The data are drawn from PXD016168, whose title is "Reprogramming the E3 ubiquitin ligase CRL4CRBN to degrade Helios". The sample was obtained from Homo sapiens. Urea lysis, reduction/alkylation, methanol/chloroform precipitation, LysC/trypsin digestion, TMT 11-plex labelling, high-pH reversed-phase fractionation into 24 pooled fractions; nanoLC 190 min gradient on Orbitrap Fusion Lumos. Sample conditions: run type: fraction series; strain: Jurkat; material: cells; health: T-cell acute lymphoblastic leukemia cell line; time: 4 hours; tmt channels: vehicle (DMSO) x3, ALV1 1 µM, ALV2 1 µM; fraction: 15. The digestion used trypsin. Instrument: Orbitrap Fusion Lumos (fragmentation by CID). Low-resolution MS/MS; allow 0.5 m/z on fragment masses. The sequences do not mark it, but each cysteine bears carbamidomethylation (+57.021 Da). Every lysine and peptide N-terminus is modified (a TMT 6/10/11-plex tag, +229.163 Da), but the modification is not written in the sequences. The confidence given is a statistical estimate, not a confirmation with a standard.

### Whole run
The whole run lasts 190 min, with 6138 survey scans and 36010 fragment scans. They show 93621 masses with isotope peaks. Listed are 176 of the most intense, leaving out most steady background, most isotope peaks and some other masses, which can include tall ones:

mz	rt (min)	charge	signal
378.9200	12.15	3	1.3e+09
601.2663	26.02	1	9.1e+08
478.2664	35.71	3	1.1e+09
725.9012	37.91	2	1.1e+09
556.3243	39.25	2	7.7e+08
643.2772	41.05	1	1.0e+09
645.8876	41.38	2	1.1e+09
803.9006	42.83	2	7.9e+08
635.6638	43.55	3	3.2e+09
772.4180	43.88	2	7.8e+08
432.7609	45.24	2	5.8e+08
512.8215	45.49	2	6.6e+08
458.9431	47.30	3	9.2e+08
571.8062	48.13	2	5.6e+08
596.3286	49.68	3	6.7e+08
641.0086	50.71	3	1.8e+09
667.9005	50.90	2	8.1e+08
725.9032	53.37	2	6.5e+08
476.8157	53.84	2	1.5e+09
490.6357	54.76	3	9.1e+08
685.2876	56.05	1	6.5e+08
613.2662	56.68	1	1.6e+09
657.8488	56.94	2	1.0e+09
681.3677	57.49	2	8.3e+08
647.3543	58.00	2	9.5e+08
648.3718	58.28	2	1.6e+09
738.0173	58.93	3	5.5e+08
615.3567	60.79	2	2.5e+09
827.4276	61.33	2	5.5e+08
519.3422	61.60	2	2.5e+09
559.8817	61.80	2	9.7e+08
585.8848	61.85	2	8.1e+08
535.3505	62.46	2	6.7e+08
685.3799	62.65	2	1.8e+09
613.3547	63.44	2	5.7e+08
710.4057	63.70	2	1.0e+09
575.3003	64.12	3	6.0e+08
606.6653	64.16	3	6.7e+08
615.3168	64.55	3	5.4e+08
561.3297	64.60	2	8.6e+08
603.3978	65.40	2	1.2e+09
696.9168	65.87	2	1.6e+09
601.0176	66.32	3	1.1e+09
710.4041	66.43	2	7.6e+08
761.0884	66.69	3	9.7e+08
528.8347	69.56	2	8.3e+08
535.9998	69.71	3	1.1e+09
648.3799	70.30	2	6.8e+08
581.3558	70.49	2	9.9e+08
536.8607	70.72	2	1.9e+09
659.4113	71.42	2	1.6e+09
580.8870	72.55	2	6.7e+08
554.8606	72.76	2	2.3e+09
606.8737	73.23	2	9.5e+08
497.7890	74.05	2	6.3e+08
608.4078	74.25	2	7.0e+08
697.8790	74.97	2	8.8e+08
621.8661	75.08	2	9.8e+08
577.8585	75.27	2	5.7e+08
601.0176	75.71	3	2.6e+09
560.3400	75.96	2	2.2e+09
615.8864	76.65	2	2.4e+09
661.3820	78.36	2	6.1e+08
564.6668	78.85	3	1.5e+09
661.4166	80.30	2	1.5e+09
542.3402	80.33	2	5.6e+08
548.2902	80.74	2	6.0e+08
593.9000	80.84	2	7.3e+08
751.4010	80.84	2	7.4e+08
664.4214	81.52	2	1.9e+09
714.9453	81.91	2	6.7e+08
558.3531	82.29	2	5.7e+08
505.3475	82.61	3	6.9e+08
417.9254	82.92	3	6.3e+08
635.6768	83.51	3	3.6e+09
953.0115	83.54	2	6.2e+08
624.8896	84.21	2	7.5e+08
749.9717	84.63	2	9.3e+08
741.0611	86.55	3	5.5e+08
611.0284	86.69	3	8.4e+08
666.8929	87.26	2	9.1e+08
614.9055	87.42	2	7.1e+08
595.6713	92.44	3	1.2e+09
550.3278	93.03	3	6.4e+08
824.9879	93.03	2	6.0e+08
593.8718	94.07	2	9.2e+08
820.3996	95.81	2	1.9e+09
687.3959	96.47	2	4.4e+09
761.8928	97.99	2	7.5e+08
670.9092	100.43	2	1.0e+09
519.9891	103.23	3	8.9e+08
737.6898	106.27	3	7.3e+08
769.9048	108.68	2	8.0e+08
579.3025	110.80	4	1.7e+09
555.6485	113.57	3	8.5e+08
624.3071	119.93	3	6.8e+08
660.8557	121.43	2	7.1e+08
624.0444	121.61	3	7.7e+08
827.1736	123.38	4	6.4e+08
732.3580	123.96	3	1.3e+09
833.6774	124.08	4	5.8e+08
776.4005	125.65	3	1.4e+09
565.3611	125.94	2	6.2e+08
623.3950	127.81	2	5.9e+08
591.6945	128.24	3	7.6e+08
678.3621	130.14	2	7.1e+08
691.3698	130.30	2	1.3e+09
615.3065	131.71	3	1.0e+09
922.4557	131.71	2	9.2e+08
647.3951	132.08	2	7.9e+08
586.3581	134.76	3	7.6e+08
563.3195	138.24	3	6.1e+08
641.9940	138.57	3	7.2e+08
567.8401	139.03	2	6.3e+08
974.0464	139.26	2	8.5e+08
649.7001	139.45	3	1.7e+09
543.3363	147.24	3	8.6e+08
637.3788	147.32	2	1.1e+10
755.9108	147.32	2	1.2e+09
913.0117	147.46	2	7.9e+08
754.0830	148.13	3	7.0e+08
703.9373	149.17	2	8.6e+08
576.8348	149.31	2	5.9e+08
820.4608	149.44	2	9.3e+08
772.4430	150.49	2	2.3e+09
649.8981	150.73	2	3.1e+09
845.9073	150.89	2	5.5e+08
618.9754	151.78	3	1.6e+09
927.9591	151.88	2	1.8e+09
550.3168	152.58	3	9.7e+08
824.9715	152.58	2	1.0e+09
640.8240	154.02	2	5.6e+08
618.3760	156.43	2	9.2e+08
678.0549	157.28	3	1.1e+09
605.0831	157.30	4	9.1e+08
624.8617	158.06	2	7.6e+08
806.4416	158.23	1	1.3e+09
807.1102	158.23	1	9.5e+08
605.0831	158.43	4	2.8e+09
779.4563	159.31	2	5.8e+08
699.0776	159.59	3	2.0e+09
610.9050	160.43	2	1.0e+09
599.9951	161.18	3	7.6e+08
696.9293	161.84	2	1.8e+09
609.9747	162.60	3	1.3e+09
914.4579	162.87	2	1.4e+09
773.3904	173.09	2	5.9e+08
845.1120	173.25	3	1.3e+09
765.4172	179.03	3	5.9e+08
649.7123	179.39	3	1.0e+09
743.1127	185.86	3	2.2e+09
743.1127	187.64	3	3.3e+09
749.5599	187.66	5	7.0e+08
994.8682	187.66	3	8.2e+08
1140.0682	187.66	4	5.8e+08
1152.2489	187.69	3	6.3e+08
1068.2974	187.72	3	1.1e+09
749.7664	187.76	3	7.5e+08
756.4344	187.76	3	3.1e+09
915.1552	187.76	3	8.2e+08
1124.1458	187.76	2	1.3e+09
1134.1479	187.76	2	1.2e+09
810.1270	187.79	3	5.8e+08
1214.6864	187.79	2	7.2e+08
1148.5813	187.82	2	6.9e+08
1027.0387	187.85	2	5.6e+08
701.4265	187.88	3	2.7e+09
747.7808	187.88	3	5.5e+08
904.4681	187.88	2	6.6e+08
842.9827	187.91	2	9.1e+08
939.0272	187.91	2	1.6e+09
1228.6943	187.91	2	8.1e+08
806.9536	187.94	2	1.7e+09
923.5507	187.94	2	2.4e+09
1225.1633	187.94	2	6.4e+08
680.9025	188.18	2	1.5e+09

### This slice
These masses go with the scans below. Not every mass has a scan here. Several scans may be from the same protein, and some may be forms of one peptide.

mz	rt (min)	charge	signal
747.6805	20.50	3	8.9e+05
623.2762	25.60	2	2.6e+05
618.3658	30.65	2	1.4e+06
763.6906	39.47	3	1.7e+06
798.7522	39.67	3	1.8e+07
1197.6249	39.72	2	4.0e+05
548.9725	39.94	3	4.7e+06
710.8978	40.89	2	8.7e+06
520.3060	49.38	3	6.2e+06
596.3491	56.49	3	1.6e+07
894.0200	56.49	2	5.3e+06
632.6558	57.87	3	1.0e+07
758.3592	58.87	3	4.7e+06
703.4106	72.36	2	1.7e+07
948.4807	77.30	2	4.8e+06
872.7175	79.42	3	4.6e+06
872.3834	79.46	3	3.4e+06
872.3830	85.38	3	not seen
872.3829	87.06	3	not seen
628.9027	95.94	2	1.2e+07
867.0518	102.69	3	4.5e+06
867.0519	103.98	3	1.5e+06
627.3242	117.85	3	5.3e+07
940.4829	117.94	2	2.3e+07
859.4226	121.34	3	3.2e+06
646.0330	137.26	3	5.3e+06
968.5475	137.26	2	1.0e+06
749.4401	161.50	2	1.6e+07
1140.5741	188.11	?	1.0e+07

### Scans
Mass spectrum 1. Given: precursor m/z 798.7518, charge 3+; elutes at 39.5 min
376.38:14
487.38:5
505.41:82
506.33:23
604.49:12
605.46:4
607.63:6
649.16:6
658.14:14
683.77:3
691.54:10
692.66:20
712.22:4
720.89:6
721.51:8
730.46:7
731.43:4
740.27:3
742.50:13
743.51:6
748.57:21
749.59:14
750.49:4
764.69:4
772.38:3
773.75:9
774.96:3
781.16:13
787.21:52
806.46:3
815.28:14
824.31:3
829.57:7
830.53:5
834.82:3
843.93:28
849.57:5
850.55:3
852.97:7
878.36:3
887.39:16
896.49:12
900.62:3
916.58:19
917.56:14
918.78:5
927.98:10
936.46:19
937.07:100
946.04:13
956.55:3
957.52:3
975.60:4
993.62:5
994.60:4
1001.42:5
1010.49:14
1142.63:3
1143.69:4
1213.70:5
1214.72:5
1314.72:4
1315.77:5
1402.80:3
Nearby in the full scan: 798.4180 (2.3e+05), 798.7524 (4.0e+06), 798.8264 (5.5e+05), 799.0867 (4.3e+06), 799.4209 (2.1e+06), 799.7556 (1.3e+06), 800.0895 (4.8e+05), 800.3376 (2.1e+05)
Ions assigned:
m/z 376.38: y_1
m/z 505.41: y_2
m/z 604.49: y_3
m/z 691.54: y_4
m/z 748.57: y_5
m/z 849.57: y_6
m/z 993.62: y_8
m/z 742.50: b_5
m/z 829.57: b_6
m/z 916.58: b_7
m/z 1142.63: b_9
m/z 1213.70: b_10
m/z 607.63: b_10++
m/z 1314.72: b_11
m/z 658.14: b_11++
m/z 773.75: b_14++
m/z 1010.49: b_19++
m/z 487.38: y_2-H2O
m/z 692.66: b_12-H2O++
m/z 815.28: b_15-H2O++
m/z 936.46: y_7 or b_18-H2O++
m/z 506.33: y_2 isotope
m/z 605.46: y_3 isotope
m/z 743.51: b_5 isotope
m/z 850.55: y_6 isotope
m/z 917.56: b_7 isotope
m/z 1214.72: b_10 isotope
Peptide call: PTQSVSSPEATSGSTGSVEK - 99%
From: Histone-lysine N-methyltransferase NSD3 (NSD3, Q9BZ95)

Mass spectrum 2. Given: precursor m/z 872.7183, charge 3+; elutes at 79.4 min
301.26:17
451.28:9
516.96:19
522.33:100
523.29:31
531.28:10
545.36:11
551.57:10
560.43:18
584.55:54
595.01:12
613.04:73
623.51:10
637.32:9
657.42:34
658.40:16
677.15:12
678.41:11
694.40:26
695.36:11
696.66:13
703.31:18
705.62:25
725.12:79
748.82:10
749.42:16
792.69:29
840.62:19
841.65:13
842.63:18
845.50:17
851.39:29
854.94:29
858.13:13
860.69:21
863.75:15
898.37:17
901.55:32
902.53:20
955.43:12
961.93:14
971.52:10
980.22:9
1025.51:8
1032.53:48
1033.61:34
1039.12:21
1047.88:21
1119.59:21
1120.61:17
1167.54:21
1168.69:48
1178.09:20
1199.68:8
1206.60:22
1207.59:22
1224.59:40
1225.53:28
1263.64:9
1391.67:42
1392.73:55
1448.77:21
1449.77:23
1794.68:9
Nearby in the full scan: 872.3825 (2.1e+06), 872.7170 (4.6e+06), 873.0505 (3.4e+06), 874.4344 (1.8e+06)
Ions assigned:
m/z 522.33: y_4
m/z 637.32: y_5
m/z 694.40: y_6
m/z 898.37: y_8
m/z 955.43: y_9
m/z 1167.54: y_11
m/z 584.55: y_11++
m/z 1224.59: y_12
m/z 613.04: y_12++
m/z 677.15: y_13++
m/z 705.62: y_14++
m/z 748.82: y_15++
m/z 792.69: y_16++
m/z 858.13: y_17++
m/z 980.22: y_19++
m/z 301.26: b_1
m/z 657.42: b_5
m/z 901.55: b_7
m/z 451.28: b_7++
m/z 1032.53: b_8
m/z 516.96: b_8++
m/z 1119.59: b_9
m/z 560.43: b_9++
m/z 1206.60: b_10
m/z 1263.64: b_11
m/z 1391.67: b_12
m/z 1448.77: b_13
m/z 725.12: b_13++
m/z 1047.88: b_20++
m/z 1168.69: b_22-H2O++
m/z 523.29: y_4 isotope
m/z 658.40: b_5 isotope
m/z 695.36: y_6 isotope
m/z 902.53: b_7 isotope
m/z 1033.61: b_8 isotope
m/z 1120.61: b_9 isotope
m/z 1225.53: y_12 isotope
m/z 1449.77: b_13 isotope
Peptide call: APGSDPFMSSGQGPN[Deamidated]GGM[Oxidation]GDPYSR via the M+1 peak - 90%
From: AT-rich interactive domain-containing protein 1A (ARID1A, O14497)

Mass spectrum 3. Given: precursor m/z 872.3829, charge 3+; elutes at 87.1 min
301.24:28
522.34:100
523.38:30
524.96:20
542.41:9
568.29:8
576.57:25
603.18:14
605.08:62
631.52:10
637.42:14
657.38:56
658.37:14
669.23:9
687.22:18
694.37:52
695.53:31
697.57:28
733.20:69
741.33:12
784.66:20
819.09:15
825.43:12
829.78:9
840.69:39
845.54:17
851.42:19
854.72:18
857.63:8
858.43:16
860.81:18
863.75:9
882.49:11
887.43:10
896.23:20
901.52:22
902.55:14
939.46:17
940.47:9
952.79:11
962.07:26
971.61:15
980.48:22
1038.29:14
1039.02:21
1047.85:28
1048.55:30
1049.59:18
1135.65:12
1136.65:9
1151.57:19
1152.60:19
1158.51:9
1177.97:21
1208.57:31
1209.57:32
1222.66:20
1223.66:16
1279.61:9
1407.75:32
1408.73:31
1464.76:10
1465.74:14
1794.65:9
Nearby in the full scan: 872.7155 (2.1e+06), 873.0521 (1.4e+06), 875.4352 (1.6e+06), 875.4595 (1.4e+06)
Ions assigned:
m/z 522.34: y_4
m/z 637.42: y_5
m/z 694.37: y_6
m/z 825.43: y_7
m/z 882.49: y_8
m/z 939.46: y_9
m/z 1151.57: y_11
m/z 576.57: y_11++
m/z 1208.57: y_12
m/z 605.08: y_12++
m/z 669.23: y_13++
m/z 697.57: y_14++
m/z 784.66: y_16++
m/z 301.24: b_1
m/z 542.41: b_4
m/z 657.38: b_5
m/z 901.52: b_7
m/z 1048.55: b_8
m/z 524.96: b_8++
m/z 1135.65: b_9
m/z 1222.66: b_10
m/z 1279.61: b_11
m/z 1407.75: b_12
m/z 1464.76: b_13
m/z 733.20: b_13++
m/z 896.23: b_17++
m/z 1047.85: b_20++
m/z 1177.97: b_22++
m/z 523.38: y_4 isotope
m/z 658.37: b_5 isotope
m/z 695.53: y_6 isotope
m/z 902.55: b_7 isotope
m/z 940.47: y_9 isotope
m/z 1049.59: b_8 isotope
m/z 1136.65: b_9 isotope
m/z 1223.66: b_10 isotope
m/z 1408.73: b_12 isotope
Peptide call: APGSDPFM[Oxidation]SSGQGPN[Deamidated]GGMGDPYSR - 95%
From: AT-rich interactive domain-containing protein 1A (ARID1A, O14497)

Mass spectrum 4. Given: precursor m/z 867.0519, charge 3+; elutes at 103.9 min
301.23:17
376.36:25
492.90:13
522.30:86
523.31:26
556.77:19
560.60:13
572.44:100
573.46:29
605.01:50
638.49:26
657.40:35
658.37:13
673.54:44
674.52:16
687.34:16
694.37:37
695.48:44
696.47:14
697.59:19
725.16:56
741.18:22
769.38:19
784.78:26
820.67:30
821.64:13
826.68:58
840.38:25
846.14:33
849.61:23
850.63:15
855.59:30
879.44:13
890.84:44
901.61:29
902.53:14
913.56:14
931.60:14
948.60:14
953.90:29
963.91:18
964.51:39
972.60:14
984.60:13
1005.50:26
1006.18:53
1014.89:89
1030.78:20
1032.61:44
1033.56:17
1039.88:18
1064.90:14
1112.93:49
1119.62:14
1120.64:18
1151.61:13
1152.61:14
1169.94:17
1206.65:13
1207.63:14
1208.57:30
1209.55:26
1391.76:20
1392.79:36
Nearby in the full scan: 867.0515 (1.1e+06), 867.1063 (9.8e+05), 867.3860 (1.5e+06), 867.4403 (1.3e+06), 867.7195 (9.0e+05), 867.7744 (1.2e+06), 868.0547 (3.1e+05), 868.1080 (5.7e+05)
Relative to scan 3, this peptide measures about 15.99 Da lighter. The peaks in common include scan 3's b_7, y_4, y_6, y_11, y_12, y_12++, y_14++ and y_16++. Shifted by that mass, divided by the ion's charge: scan 3's b_8 to 1032.61, b_9 to 1119.62, b_10 to 1206.65, b_12 to 1391.76, b_13++ to 725.16.
Ions assigned:
m/z 522.30: y_4
m/z 694.37: y_6
m/z 1151.61: y_11
m/z 1208.57: y_12
m/z 605.01: y_12++
m/z 697.59: y_14++
m/z 741.18: y_15++
m/z 784.78: y_16++
m/z 301.23: b_1
m/z 657.40: b_5
m/z 901.61: b_7
m/z 1032.61: b_8
m/z 1119.62: b_9
m/z 1206.65: b_10
m/z 1391.76: b_12
m/z 725.16: b_13++
m/z 687.34: b_12-H2O++
m/z 523.31: y_4 isotope
m/z 658.37: b_5 isotope
m/z 902.53: b_7 isotope
m/z 1033.56: b_8 isotope
m/z 1209.55: y_12 isotope
Peptide call: APGSDPFMSSGQGPN[Deamidated]GGMGDPYSR - 75%
From: AT-rich interactive domain-containing protein 1A (ARID1A, O14497), if the peptide is right

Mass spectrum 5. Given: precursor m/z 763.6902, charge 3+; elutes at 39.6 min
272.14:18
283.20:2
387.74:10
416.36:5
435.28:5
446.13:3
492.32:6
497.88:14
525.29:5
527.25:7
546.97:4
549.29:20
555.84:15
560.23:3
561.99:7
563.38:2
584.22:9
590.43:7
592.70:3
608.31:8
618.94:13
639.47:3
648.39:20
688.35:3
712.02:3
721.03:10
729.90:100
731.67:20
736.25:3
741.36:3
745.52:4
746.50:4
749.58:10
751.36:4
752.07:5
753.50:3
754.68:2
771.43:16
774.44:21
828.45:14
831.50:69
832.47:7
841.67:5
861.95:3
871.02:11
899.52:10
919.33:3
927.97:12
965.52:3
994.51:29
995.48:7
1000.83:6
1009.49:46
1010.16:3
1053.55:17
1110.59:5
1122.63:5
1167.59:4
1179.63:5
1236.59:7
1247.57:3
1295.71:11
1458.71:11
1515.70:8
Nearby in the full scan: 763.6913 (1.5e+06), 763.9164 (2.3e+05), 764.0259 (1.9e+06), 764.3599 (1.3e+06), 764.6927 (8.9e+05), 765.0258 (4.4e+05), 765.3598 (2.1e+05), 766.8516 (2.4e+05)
Ions assigned:
m/z 272.14: y_2
m/z 435.28: y_3
m/z 492.32: y_4
m/z 549.29: y_5
m/z 774.44: y_7
m/z 387.74: y_7++
m/z 831.50: y_8
m/z 416.36: y_8++
m/z 994.51: y_9
m/z 497.88: y_9++
m/z 1122.63: y_10
m/z 561.99: y_10++
m/z 1179.63: y_11
m/z 1236.59: y_12
m/z 618.94: y_12++
m/z 731.67: y_14++
m/z 841.67: y_16++
m/z 608.31: b_4
m/z 771.43: b_5
m/z 828.45: b_6
m/z 1053.55: b_8
m/z 1110.59: b_9
m/z 555.84: b_9++
m/z 1167.59: b_10
m/z 584.22: b_10++
m/z 1295.71: b_11
m/z 648.39: b_11++
m/z 1458.71: b_12
m/z 729.90: b_12++
m/z 1515.70: b_13
m/z 871.02: b_15++
m/z 899.52: b_16++
m/z 927.97: b_17++
m/z 1009.49: b_18++
m/z 639.47: b_11-H2O++
m/z 721.03: b_12-H2O++
m/z 749.58: b_13-H2O++
m/z 861.95: b_15-H2O++
m/z 832.47: y_8 isotope
m/z 995.48: y_9 isotope
Peptide call: SM[Oxidation]GSYGPQGGQYGPQGGYPR - 99%
From: AT-rich interactive domain-containing protein 1A (ARID1A, O14497)

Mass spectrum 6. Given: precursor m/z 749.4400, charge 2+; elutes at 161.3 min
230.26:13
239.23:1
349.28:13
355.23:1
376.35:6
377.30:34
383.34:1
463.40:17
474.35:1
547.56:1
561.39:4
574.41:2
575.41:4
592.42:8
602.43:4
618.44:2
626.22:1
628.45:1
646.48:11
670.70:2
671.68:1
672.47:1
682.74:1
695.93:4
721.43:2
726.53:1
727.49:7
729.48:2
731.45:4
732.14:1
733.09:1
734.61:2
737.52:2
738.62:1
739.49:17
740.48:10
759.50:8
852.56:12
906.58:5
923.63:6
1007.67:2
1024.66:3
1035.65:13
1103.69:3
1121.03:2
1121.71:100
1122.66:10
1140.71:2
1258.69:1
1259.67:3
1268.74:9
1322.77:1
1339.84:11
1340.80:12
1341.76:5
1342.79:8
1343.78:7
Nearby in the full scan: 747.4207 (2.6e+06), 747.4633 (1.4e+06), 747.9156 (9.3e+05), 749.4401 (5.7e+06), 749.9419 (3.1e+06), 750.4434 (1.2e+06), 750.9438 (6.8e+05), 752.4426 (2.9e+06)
Ions assigned:
m/z 376.35: y_1
m/z 463.40: y_2
m/z 592.42: y_3
m/z 739.49: y_4
m/z 852.56: y_5
m/z 923.63: y_6
m/z 1024.66: y_7
m/z 1121.71: y_8
m/z 561.39: y_8++
m/z 377.30: b_1
m/z 474.35: b_2
m/z 646.48: b_4
m/z 759.50: b_5
m/z 1035.65: b_7
m/z 1103.69: y_8-H2O
m/z 628.45: b_4-H2O
m/z 349.28: a_1
m/z 618.44: a_4
m/z 731.45: a_5
Peptide call: FPTAIFESK - 99%
From: Histone-lysine N-methyltransferase NSD3 (NSD3, Q9BZ95)

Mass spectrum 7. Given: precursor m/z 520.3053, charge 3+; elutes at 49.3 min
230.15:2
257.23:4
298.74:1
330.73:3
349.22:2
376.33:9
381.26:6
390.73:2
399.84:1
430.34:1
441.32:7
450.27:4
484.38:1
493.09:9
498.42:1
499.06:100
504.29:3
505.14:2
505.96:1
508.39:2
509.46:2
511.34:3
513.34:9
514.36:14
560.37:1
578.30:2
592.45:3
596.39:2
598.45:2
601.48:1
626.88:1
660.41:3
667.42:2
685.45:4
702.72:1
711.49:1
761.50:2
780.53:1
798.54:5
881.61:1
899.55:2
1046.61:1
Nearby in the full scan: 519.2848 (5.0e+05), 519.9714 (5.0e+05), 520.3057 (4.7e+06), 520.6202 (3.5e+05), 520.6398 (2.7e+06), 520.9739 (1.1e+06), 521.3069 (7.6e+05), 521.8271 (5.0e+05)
Ions assigned:
m/z 376.33: y_1
m/z 513.34: y_2
m/z 257.23: y_2++
m/z 660.41: y_3
m/z 330.73: y_3++
m/z 381.26: y_4++
m/z 598.45: b_4
m/z 685.45: b_5
m/z 798.54: b_6
m/z 899.55: b_7
m/z 450.27: b_7++
m/z 1046.61: b_8
m/z 592.45: b_9++
m/z 667.42: b_5-H2O
m/z 441.32: b_7-H2O++
m/z 514.36: precursor-H2O+++
Peptide call: SLPASITM[Oxidation]HK - 99%
From: Histone-lysine N-methyltransferase NSD3 (NSD3, Q9BZ95)

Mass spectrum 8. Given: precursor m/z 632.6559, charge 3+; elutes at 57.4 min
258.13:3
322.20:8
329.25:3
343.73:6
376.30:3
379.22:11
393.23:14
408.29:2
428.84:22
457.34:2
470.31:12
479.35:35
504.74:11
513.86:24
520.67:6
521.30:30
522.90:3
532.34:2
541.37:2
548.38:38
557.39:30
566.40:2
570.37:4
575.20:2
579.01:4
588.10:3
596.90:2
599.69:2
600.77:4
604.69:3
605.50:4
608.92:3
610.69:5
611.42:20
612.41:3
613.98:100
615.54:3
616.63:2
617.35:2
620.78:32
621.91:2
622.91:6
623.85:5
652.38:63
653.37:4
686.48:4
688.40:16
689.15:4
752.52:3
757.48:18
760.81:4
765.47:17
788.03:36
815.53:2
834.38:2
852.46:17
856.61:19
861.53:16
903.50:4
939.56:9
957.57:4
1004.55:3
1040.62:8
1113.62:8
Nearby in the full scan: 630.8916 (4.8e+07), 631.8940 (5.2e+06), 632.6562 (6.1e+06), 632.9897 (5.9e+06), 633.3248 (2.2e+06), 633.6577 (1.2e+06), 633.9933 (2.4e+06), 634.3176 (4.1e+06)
Ions assigned:
m/z 322.20: y_2
m/z 393.23: y_3
m/z 521.30: y_4
m/z 652.38: y_5
m/z 765.47: y_6
m/z 852.46: y_7
m/z 939.56: y_8
m/z 1040.62: y_9
m/z 570.37: y_10++
m/z 615.54: b_3
m/z 686.48: b_4
m/z 757.48: b_5
m/z 856.61: b_6
m/z 428.84: b_6++
m/z 957.57: b_7
m/z 479.35: b_7++
m/z 522.90: b_8++
m/z 566.40: b_9++
m/z 622.91: b_10++
m/z 688.40: b_11++
m/z 752.52: b_12++
m/z 788.03: b_13++
m/z 861.53: b_14++
m/z 376.30: y_3-NH3
m/z 513.86: b_8-H2O++
m/z 1113.62: b_9-H2O
m/z 557.39: b_9-H2O++
m/z 613.98: b_10-H2O++
m/z 653.37: y_5 isotope
Peptide call: EQQAAVTSSIMQAM[Oxidation]R - 99%
From: Enhancer of mRNA-decapping protein 4 (EDC4, Q6P2E9)

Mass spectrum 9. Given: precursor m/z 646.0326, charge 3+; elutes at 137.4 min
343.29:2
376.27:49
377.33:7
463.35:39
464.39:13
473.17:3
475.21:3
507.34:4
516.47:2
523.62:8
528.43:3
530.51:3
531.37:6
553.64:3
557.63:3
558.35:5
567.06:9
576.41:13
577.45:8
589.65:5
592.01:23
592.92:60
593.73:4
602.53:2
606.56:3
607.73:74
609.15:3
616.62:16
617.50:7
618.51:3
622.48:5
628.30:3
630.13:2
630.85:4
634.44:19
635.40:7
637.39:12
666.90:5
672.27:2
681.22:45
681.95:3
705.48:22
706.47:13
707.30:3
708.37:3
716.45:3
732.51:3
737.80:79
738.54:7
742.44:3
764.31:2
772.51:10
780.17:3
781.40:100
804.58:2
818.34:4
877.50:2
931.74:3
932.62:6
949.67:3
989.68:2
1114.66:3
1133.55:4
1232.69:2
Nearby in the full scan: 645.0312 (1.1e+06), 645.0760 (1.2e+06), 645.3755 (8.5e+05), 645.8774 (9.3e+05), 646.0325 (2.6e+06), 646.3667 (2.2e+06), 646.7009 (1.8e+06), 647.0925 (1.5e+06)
Ions assigned:
m/z 376.27: y_1
m/z 463.35: y_2
m/z 576.41: y_3
m/z 705.48: y_4
m/z 804.58: y_5
m/z 343.29: b_1
m/z 818.34: b_5
m/z 523.62: b_8++
m/z 567.06: b_9++
m/z 616.62: b_10++
m/z 681.22: b_11++
m/z 737.80: b_12++
m/z 781.40: b_13++
m/z 607.73: b_10-H2O++
m/z 531.37: a_3
m/z 377.33: y_1 isotope
m/z 464.39: y_2 isotope
m/z 706.47: y_4 isotope
Peptide call: ITDMQLGGSVEISK - 99%
From: Transcriptional repressor NF-X1 (NFX1, Q12986)

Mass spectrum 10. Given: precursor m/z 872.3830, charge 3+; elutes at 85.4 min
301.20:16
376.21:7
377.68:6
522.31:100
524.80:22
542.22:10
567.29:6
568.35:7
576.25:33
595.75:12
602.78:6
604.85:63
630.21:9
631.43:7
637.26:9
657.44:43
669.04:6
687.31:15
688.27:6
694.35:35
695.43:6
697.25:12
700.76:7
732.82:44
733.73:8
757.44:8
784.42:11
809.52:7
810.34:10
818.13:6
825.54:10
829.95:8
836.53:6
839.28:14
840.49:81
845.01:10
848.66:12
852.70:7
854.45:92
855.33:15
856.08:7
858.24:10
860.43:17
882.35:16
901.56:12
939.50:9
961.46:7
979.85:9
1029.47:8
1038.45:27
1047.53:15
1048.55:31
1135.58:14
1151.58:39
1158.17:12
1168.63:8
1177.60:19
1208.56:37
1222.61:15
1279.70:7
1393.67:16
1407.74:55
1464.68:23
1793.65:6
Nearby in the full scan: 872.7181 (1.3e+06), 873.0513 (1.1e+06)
The same precursor as scan 3, but 2 min earlier. The peaks in common include that scan's y_9, y_11, y_11++, y_12, y_12++, y_13++, y_14++ and y_16++.
Ions assigned:
m/z 522.31: y_4
m/z 637.26: y_5
m/z 694.35: y_6
m/z 825.54: y_7
m/z 882.35: y_8
m/z 939.50: y_9
m/z 1151.58: y_11
m/z 576.25: y_11++
m/z 1208.56: y_12
m/z 604.85: y_12++
m/z 669.04: y_13++
m/z 1393.67: y_14
m/z 697.25: y_14++
m/z 784.42: y_16++
m/z 979.85: y_19++
m/z 1158.17: y_23++
m/z 301.20: b_1
m/z 542.22: b_4
m/z 657.44: b_5
m/z 901.56: b_7
m/z 1048.55: b_8
m/z 524.80: b_8++
m/z 1135.58: b_9
m/z 568.35: b_9++
m/z 1222.61: b_10
m/z 1279.70: b_11
m/z 1407.74: b_12
m/z 1464.68: b_13
m/z 732.82: b_13++
m/z 839.28: b_15++
m/z 961.46: b_18++
m/z 1047.53: b_20++
m/z 1177.60: b_22++
m/z 595.75: y_12-H2O++
m/z 829.95: b_15-H2O++
m/z 1038.45: b_20-H2O++
m/z 1168.63: b_22-H2O++
Peptide call: APGSDPFM[Oxidation]SSGQGPN[Deamidated]GGMGDPYSR - 95%
From: AT-rich interactive domain-containing protein 1A (ARID1A, O14497)

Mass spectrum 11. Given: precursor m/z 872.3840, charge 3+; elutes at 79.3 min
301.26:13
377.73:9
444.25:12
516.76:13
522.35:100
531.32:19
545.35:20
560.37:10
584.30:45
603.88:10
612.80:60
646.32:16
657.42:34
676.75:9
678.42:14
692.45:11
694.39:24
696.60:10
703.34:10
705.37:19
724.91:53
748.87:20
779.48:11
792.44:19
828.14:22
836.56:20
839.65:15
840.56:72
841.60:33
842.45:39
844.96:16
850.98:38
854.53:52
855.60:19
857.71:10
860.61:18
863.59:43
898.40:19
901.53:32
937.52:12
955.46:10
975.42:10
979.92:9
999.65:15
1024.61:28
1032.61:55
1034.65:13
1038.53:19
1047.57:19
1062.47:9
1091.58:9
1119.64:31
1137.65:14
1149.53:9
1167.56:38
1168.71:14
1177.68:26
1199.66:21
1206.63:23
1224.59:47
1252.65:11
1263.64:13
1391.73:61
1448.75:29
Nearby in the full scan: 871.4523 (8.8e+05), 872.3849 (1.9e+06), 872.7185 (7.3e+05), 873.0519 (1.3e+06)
Same precursor as scan 10, but 6 min earlier. A modification may sit on another residue here, which would move the fragments between the two sites. Recurring here: that scan's b_1, b_5, b_7, b_20++, b_22++, y_4, y_6 and y_19++.
Ions assigned:
m/z 522.35: y_4
m/z 694.39: y_6
m/z 898.40: y_8
m/z 955.46: y_9
m/z 1167.56: y_11
m/z 584.30: y_11++
m/z 1224.59: y_12
m/z 612.80: y_12++
m/z 676.75: y_13++
m/z 705.37: y_14++
m/z 748.87: y_15++
m/z 792.44: y_16++
m/z 979.92: y_19++
m/z 301.26: b_1
m/z 657.42: b_5
m/z 901.53: b_7
m/z 1032.61: b_8
m/z 1119.64: b_9
m/z 1206.63: b_10
m/z 1263.64: b_11
m/z 1391.73: b_12
m/z 1448.75: b_13
m/z 724.91: b_13++
m/z 1047.57: b_20++
m/z 1177.68: b_22++
m/z 937.52: y_9-H2O
m/z 1038.53: b_20-H2O++
m/z 1091.58: a_9
m/z 603.88: y_12-H2O++ or b_10++
m/z 696.60: b_12++ or y_14-H2O++
m/z 1168.71: y_11 isotope
Peptide call: APGSDPFMSSGQGPN[Deamidated]GGM[Oxidation]GDPYSR - 95%
From: AT-rich interactive domain-containing protein 1A (ARID1A, O14497)

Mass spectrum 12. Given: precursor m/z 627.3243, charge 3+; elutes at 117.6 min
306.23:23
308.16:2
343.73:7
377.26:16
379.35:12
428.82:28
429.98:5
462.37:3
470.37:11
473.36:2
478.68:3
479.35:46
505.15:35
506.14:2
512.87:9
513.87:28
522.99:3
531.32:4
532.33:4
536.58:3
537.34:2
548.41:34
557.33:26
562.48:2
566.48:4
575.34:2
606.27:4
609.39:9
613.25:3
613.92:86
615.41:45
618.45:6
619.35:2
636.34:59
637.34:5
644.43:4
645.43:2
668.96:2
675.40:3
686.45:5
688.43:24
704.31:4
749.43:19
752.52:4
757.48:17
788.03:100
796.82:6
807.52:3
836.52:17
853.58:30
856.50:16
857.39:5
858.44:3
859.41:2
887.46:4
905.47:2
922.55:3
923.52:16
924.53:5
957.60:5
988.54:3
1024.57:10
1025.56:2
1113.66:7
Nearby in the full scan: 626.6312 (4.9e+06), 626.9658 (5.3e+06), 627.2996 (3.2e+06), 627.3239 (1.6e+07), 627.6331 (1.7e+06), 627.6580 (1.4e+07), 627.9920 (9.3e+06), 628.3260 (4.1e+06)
Compared with scan 8, this peptide measures about 15.99 Da lighter. Shared peaks include that scan's b_5, b_6, b_6++, b_7, b_7++, b_8++, b_9++ and b_13++. Shifted by that mass, divided by the ion's charge: scan 8's b_14++ to 853.58, y_2 to 306.23, y_3 to 377.26, y_4 to 505.15, y_5 to 636.34.
Ions assigned:
m/z 306.23: y_2
m/z 377.26: y_3
m/z 505.15: y_4
m/z 636.34: y_5
m/z 749.43: y_6
m/z 836.52: y_7
m/z 923.52: y_8
m/z 462.37: y_8++
m/z 1024.57: y_9
m/z 512.87: y_9++
m/z 562.48: y_10++
m/z 615.41: b_3
m/z 686.45: b_4
m/z 757.48: b_5
m/z 379.35: b_5++
m/z 856.50: b_6
m/z 428.82: b_6++
m/z 957.60: b_7
m/z 479.35: b_7++
m/z 522.99: b_8++
m/z 566.48: b_9++
m/z 788.03: b_13++
m/z 853.58: b_14++
m/z 905.47: y_8-H2O
m/z 513.87: b_8-H2O++
m/z 1113.66: b_9-H2O
m/z 557.33: b_9-H2O++
m/z 613.92: b_10-H2O++
m/z 470.37: b_7-H2O++ or b_2-NH3
m/z 688.43: b_11++ or y_13-H2O++
m/z 506.14: y_4 isotope
m/z 637.34: y_5 isotope
m/z 857.39: b_6 isotope
m/z 924.53: y_8 isotope
m/z 1025.56: y_9 isotope
Peptide call: EQQAAVTSSIMQAMR - 99%
From: Enhancer of mRNA-decapping protein 4 (EDC4, Q6P2E9)

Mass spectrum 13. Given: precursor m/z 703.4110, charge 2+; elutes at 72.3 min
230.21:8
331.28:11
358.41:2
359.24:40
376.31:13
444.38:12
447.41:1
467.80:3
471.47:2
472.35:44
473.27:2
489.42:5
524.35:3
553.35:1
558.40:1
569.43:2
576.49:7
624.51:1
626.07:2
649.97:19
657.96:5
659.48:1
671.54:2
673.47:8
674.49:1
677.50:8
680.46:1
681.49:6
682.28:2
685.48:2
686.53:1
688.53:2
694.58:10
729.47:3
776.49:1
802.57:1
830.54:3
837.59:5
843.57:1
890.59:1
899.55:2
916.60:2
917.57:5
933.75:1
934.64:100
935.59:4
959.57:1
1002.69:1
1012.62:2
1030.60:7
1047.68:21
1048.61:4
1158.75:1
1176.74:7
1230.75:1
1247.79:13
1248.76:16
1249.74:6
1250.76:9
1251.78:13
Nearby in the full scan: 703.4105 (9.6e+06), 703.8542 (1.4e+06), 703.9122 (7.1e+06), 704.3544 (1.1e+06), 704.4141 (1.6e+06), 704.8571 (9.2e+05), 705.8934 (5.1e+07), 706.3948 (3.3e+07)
Ions assigned:
m/z 376.31: y_1
m/z 489.42: y_2
m/z 576.49: y_3
m/z 677.50: y_4
m/z 837.59: y_5
m/z 934.64: y_6
m/z 467.80: y_6++
m/z 1047.68: y_7
m/z 524.35: y_7++
m/z 359.24: b_1
m/z 472.35: b_2
m/z 729.47: b_4
m/z 830.54: b_5
m/z 358.41: y_1-H2O
m/z 916.60: y_6-H2O
m/z 331.28: a_1
m/z 444.38: a_2
m/z 694.58: precursor-H2O++
m/z 473.27: b_2 isotope
m/z 935.59: y_6 isotope
m/z 1048.61: y_7 isotope
Peptide call: ELPCTSLK - 99%
From: Transcriptional repressor NF-X1 (NFX1, Q12986)

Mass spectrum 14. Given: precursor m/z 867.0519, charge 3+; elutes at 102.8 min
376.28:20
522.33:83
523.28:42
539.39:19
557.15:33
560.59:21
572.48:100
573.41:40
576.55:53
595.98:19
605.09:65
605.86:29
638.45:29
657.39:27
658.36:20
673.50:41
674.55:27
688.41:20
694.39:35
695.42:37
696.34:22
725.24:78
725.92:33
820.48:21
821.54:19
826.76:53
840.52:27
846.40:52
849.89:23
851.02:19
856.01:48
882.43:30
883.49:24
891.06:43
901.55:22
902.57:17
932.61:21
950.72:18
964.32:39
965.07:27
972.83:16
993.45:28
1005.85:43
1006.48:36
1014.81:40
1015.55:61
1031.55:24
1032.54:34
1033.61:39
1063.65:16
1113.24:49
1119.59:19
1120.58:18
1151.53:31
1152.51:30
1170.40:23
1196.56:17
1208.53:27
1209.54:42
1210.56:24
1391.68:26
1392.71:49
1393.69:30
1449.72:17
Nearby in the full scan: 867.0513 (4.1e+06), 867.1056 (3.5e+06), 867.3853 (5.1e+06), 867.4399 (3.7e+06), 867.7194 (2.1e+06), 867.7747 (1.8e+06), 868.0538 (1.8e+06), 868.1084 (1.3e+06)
Against scan 3, this peptide measures about 15.99 Da lighter. Recurring here: scan 3's b_7, y_4, y_6, y_8, y_11, y_11++, y_12 and y_12++. Moved by the same mass, divided by the ion's charge: scan 3's b_8 to 1032.54, b_9 to 1119.59, b_12 to 1391.68, b_13++ to 725.24.
Ions assigned:
m/z 522.33: y_4
m/z 694.39: y_6
m/z 882.43: y_8
m/z 1151.53: y_11
m/z 576.55: y_11++
m/z 1208.53: y_12
m/z 605.09: y_12++
m/z 849.89: y_17++
m/z 657.39: b_5
m/z 901.55: b_7
m/z 1032.54: b_8
m/z 1119.59: b_9
m/z 1391.68: b_12
m/z 725.24: b_13++
m/z 595.98: y_12-H2O++
Peptide call: APGSDPFMSSGQGPN[Deamidated]GGMGDPYSR - 90%
From: AT-rich interactive domain-containing protein 1A (ARID1A, O14497)

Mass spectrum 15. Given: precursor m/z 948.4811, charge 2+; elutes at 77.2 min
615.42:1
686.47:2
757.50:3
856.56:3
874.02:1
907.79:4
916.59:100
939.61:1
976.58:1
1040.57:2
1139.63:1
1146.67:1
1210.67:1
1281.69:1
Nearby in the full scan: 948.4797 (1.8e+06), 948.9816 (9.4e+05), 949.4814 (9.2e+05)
Same neutral mass as scan 8, in a different charge state, but 20 min later. A modification may sit on another residue here, which would move the fragments between the two sites. The peaks in common include that scan's b_3, b_4, b_5 and b_6.
Ions assigned:
m/z 615.42: b_3
m/z 686.47: b_4
m/z 757.50: b_5
m/z 856.56: b_6
Peptide call: EQQAAVTSSIM[Oxidation]QAMR - 50% or EQQAAVTSSIMQAM[Oxidation]R - 40%
Same sequence; the site is what is uncertain.
From: Enhancer of mRNA-decapping protein 4 (EDC4, Q6P2E9)

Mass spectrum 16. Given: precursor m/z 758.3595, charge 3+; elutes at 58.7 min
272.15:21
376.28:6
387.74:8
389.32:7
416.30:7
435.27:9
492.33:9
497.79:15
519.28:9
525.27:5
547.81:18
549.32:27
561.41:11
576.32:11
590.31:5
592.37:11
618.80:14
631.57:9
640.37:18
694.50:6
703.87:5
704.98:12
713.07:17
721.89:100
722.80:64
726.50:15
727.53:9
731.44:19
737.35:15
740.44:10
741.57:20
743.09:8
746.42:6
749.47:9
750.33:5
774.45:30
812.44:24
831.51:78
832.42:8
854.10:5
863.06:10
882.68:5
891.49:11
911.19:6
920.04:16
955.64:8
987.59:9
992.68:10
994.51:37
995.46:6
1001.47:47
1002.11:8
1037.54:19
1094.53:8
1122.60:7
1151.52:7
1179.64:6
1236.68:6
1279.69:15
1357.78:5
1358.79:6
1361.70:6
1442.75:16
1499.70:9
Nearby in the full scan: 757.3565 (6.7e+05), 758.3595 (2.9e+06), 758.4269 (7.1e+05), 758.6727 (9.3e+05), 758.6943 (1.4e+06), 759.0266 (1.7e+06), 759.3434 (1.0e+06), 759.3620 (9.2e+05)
Against scan 5, the neutral mass is about 15.99 Da lighter. Recurring here: scan 5's y_8++, y_9, y_9++, y_10, y_11, y_12, y_12++ and y_14++. Moved by the same mass, divided by the ion's charge: that scan's b_4 to 592.37, b_6 to 812.44, b_8 to 1037.54, b_9 to 1094.53, b_9++ to 547.81.
Ions assigned:
m/z 272.15: y_2
m/z 435.27: y_3
m/z 492.33: y_4
m/z 549.32: y_5
m/z 774.45: y_7
m/z 387.74: y_7++
m/z 831.51: y_8
m/z 416.30: y_8++
m/z 994.51: y_9
m/z 497.79: y_9++
m/z 1122.60: y_10
m/z 1179.64: y_11
m/z 590.31: y_11++
m/z 1236.68: y_12
m/z 618.80: y_12++
m/z 731.44: y_14++
m/z 592.37: b_4
m/z 812.44: b_6
m/z 1037.54: b_8
m/z 519.28: b_8++
m/z 1094.53: b_9
m/z 547.81: b_9++
m/z 1151.52: b_10
m/z 576.32: b_10++
m/z 1279.69: b_11
m/z 640.37: b_11++
m/z 1442.75: b_12
m/z 721.89: b_12++
m/z 1499.70: b_13
m/z 863.06: b_15++
m/z 920.04: b_17++
m/z 1001.47: b_18++
m/z 737.35: b_5-H2O
m/z 631.57: b_11-H2O++
m/z 713.07: b_12-H2O++
m/z 741.57: b_13-H2O++
m/z 854.10: b_15-H2O++
m/z 882.68: b_16-H2O++
m/z 911.19: b_17-H2O++
m/z 992.68: b_18-H2O++
m/z 891.49: b_7-H2O or b_16++
m/z 832.42: y_8 isotope
m/z 995.46: y_9 isotope
Peptide call: SMGSYGPQGGQYGPQGGYPR - 99%
From: AT-rich interactive domain-containing protein 1A (ARID1A, O14497)

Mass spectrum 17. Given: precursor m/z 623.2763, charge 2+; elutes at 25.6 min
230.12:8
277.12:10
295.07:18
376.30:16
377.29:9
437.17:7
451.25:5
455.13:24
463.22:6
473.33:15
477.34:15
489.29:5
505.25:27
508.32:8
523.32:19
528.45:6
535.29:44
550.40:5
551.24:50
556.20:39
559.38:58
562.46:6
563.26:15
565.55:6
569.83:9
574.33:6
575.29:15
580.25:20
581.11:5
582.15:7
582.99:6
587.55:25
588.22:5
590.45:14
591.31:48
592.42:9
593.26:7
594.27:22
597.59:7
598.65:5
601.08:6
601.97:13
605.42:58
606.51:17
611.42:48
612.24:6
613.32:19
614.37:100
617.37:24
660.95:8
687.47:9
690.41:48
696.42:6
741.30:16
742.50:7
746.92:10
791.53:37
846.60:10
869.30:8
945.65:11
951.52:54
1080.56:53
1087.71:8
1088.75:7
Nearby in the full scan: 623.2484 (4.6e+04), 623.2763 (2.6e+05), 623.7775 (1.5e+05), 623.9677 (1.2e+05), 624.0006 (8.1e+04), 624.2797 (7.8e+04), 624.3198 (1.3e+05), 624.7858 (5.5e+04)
Ions assigned:
m/z 295.07: y_2
m/z 455.13: y_3
m/z 556.20: y_4
m/z 741.30: y_6
m/z 869.30: y_7
m/z 377.29: b_1
m/z 505.25: b_2
m/z 562.46: b_3
m/z 690.41: b_4
m/z 791.53: b_5
m/z 951.52: b_6
m/z 1080.56: b_7
m/z 277.12: y_2-H2O
m/z 437.17: y_3-H2O
m/z 477.34: a_2
m/z 614.37: precursor-H2O++
m/z 742.50: y_6 isotope
Peptide call: FQGQTCEM[Oxidation] - 99%
From: Integrin beta-1 (ITGB1, P05556)

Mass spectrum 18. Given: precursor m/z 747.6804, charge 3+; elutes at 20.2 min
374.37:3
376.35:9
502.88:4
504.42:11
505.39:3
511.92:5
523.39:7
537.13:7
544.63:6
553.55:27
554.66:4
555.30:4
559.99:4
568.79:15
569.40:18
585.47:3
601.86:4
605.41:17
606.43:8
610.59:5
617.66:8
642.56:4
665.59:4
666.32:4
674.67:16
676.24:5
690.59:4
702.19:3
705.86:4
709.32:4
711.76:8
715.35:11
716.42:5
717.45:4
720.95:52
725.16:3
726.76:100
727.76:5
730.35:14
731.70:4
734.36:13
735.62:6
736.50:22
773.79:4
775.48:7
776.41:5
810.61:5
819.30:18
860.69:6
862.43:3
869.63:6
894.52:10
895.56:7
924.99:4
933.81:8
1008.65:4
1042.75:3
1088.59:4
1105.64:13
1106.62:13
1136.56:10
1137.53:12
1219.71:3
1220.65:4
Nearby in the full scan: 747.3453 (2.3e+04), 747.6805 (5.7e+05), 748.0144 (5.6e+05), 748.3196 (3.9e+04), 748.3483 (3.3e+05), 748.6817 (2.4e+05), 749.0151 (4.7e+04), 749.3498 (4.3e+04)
Ions assigned:
m/z 376.35: y_1
m/z 504.42: y_2
m/z 605.41: y_3
m/z 894.52: y_5
m/z 1008.65: y_6
m/z 1105.64: y_7
m/z 553.55: y_7++
m/z 1219.71: y_8
m/z 690.59: y_9++
m/z 775.48: b_4
m/z 862.43: b_5
m/z 1136.56: b_7
m/z 568.79: b_7++
m/z 617.66: b_8++
m/z 674.67: b_9++
m/z 819.30: b_11++
m/z 933.81: b_13++
m/z 1088.59: y_7-NH3
m/z 505.39: y_2 isotope
m/z 606.43: y_3 isotope
m/z 776.41: b_4 isotope
m/z 895.56: y_5 isotope
Peptide call: FM[Oxidation]NHSCNPNCETQK - 99%
From: Histone-lysine N-methyltransferase NSD3 (NSD3, Q9BZ95)

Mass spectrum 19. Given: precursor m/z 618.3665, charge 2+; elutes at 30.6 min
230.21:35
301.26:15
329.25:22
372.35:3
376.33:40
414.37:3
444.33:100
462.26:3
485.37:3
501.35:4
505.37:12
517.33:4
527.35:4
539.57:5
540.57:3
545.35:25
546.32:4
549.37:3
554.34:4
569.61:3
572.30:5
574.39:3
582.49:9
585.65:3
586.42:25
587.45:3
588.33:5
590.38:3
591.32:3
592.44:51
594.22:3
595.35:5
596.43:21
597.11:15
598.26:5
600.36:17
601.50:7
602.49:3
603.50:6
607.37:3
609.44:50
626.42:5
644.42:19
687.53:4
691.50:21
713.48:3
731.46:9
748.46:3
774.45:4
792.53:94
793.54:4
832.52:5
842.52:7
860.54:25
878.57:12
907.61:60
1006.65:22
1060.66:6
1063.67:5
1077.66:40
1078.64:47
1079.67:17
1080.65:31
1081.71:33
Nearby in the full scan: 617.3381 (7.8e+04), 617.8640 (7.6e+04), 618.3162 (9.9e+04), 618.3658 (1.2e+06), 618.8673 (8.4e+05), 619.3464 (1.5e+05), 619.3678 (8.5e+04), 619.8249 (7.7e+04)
Ions assigned:
m/z 376.33: y_1
m/z 505.37: y_2
m/z 592.44: y_3
m/z 691.50: y_4
m/z 792.53: y_5
m/z 907.61: y_6
m/z 329.25: b_1
m/z 444.33: b_2
m/z 545.35: b_3
m/z 644.42: b_4
m/z 731.46: b_5
m/z 860.54: b_6
m/z 574.39: y_3-H2O
m/z 774.45: y_5-H2O
m/z 527.35: b_3-H2O
m/z 626.42: b_4-H2O
m/z 713.48: b_5-H2O
m/z 842.52: b_6-H2O
m/z 301.26: a_1
m/z 517.33: a_3
m/z 832.52: a_6
m/z 609.44: precursor-H2O++
m/z 546.32: b_3 isotope
m/z 793.54: y_5 isotope
Peptide call: VDTVSEK - 99%
From: Histone-lysine N-methyltransferase NSD3 (NSD3, Q9BZ95)

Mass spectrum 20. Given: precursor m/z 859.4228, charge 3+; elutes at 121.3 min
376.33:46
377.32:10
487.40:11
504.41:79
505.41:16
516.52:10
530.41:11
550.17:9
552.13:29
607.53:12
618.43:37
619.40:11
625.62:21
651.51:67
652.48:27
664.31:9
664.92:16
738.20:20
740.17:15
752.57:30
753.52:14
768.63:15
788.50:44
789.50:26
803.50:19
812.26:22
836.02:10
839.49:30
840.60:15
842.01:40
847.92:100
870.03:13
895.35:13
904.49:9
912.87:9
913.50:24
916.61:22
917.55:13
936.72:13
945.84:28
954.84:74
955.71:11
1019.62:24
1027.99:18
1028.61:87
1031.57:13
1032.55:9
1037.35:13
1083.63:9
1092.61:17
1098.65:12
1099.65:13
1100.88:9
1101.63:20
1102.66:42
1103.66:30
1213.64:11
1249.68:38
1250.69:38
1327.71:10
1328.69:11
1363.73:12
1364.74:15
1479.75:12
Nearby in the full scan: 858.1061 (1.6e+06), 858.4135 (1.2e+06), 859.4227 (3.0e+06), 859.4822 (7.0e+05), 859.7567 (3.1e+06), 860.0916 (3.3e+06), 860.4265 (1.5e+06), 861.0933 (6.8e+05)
Ions assigned:
m/z 376.33: y_1
m/z 504.41: y_2
m/z 651.51: y_3
m/z 752.57: y_4
m/z 839.49: y_5
m/z 1098.65: y_8
m/z 1213.64: y_9
m/z 607.53: y_9++
m/z 1327.71: y_10
m/z 664.31: y_10++
m/z 738.20: y_11++
m/z 895.35: y_14++
m/z 618.43: b_4
m/z 788.50: b_6
m/z 916.61: b_7
m/z 1031.57: b_8
m/z 1102.66: b_9
m/z 1249.68: b_10
m/z 625.62: b_10++
m/z 1363.73: b_11
m/z 740.17: b_12++
m/z 768.63: b_13++
m/z 812.26: b_14++
m/z 912.87: b_16++
m/z 1037.35: b_18++
m/z 487.40: y_2-NH3
m/z 954.84: b_17-H2O++ or y_6
m/z 377.32: y_1 isotope
m/z 505.41: y_2 isotope
m/z 619.40: b_4 isotope
m/z 652.48: y_3 isotope
m/z 753.52: y_4 isotope
m/z 789.50: b_6 isotope
m/z 840.60: y_5 isotope
m/z 917.55: b_7 isotope
m/z 1032.55: b_8 isotope
m/z 1103.66: b_9 isotope
Peptide call: SN[Deamidated]SVGIQDAFNDGSDSTFQK - 90%
From: AT-rich interactive domain-containing protein 1A (ARID1A, O14497)

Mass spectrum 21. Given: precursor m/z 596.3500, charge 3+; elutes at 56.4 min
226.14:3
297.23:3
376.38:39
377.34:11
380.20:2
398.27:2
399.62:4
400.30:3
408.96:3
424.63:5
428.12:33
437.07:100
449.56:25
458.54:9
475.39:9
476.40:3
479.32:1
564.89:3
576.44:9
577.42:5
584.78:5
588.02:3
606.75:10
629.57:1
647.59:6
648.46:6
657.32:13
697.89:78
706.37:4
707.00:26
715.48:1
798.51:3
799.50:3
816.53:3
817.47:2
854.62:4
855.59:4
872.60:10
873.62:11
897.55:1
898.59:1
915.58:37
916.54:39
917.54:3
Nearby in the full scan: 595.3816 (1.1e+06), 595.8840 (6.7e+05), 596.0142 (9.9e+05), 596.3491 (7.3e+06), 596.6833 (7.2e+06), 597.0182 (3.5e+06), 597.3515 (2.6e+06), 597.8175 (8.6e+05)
Ions assigned:
m/z 376.38: y_1
m/z 475.39: y_2
m/z 576.44: y_3
m/z 647.59: y_4
m/z 872.60: y_6
m/z 437.07: y_6++
m/z 715.48: b_4
m/z 816.53: b_5
m/z 915.58: b_6
m/z 458.54: b_6++
m/z 606.75: b_9++
m/z 657.32: b_10++
m/z 854.62: y_6-H2O
m/z 855.59: y_6-NH3
m/z 798.51: b_5-H2O
m/z 449.56: b_6-H2O++
m/z 377.34: y_1 isotope
m/z 476.40: y_2 isotope
m/z 817.47: b_5 isotope
Peptide call: EQVETVPQATVK - 99%
From: Histone-lysine N-methyltransferase NSD3 (NSD3, Q9BZ95)

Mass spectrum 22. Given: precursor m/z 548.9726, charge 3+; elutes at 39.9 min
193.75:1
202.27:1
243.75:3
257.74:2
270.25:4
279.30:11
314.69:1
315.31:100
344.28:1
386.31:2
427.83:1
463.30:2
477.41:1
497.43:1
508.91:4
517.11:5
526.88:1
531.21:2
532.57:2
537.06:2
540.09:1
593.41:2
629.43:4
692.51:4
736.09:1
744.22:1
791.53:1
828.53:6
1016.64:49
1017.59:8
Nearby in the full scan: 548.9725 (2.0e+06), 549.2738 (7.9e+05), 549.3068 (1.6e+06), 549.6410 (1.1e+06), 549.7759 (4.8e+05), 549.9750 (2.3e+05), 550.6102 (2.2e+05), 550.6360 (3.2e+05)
Ions assigned:
m/z 593.41: y_5
m/z 791.53: y_7
m/z 1016.64: y_9
m/z 508.91: y_9++
m/z 386.31: b_1
m/z 629.43: b_3
m/z 315.31: b_3++
m/z 1017.59: y_9 isotope
Peptide call: RQDPQVVSPFSR - 99%
From: Transcriptional repressor NF-X1 (NFX1, Q12986)

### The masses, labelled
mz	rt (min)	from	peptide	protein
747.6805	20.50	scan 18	FM[Oxidation]NHSCNPNCETQK	NSD3
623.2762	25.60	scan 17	FQGQTCEM[Oxidation]	ITGB1
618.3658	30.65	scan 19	VDTVSEK	NSD3
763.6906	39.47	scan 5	SM[Oxidation]GSYGPQGGQYGPQGGYPR	ARID1A
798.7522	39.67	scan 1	PTQSVSSPEATSGSTGSVEK	NSD3
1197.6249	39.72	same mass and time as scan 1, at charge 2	PTQSVSSPEATSGSTGSVEK	NSD3
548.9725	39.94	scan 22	RQDPQVVSPFSR	NFX1
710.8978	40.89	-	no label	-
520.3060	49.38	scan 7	SLPASITM[Oxidation]HK	NSD3
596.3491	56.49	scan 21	EQVETVPQATVK	NSD3
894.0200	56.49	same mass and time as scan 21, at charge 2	EQVETVPQATVK	NSD3
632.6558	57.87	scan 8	EQQAAVTSSIMQAM[Oxidation]R	EDC4
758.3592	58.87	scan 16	SMGSYGPQGGQYGPQGGYPR	ARID1A
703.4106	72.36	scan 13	ELPCTSLK	NFX1
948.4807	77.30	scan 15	EQQAAVTSSIM[Oxidation]QAMR (site uncertain)	EDC4
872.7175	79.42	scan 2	APGSDPFMSSGQGPN[Deamidated]GGM[Oxidation]GDPYSR via the M+1 peak	ARID1A
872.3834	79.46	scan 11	APGSDPFMSSGQGPN[Deamidated]GGM[Oxidation]GDPYSR	ARID1A
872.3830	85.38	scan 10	APGSDPFM[Oxidation]SSGQGPN[Deamidated]GGMGDPYSR	ARID1A
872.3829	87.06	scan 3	APGSDPFM[Oxidation]SSGQGPN[Deamidated]GGMGDPYSR	ARID1A
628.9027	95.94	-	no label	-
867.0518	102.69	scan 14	APGSDPFMSSGQGPN[Deamidated]GGMGDPYSR	ARID1A
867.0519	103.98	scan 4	APGSDPFMSSGQGPN[Deamidated]GGMGDPYSR (uncertain)	ARID1A, if the peptide is right
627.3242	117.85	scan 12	EQQAAVTSSIMQAMR	EDC4
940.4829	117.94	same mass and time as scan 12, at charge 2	EQQAAVTSSIMQAMR	EDC4
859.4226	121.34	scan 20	SN[Deamidated]SVGIQDAFNDGSDSTFQK	ARID1A
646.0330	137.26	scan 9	ITDMQLGGSVEISK	NFX1
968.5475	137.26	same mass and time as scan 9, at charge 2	ITDMQLGGSVEISK	NFX1
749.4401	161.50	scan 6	FPTAIFESK	NSD3
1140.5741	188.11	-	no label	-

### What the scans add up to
- Scans 1, 6, 7, 18, 19 and 21: 6 peptides of Histone-lysine N-methyltransferase NSD3 (NSD3, Q9BZ95). These scans cover residues 231-237, 478-487, 555-574, 602-613, 782-790 and 1221-1234 of its 1437 residues.
- Scans 2, 3, 5, 10, 11, 14, 16 and 20: 3 peptides of AT-rich interactive domain-containing protein 1A (ARID1A, O14497). These scans cover residues 792-811, 1182-1201 and 1239-1262 of its 2285 residues. Scan 4 may belong here too.
- Scans 9, 13 and 22: 3 peptides of Transcriptional repressor NF-X1 (NFX1, Q12986). These scans cover residues 319-330, 669-676 and 920-933 of its 1120 residues.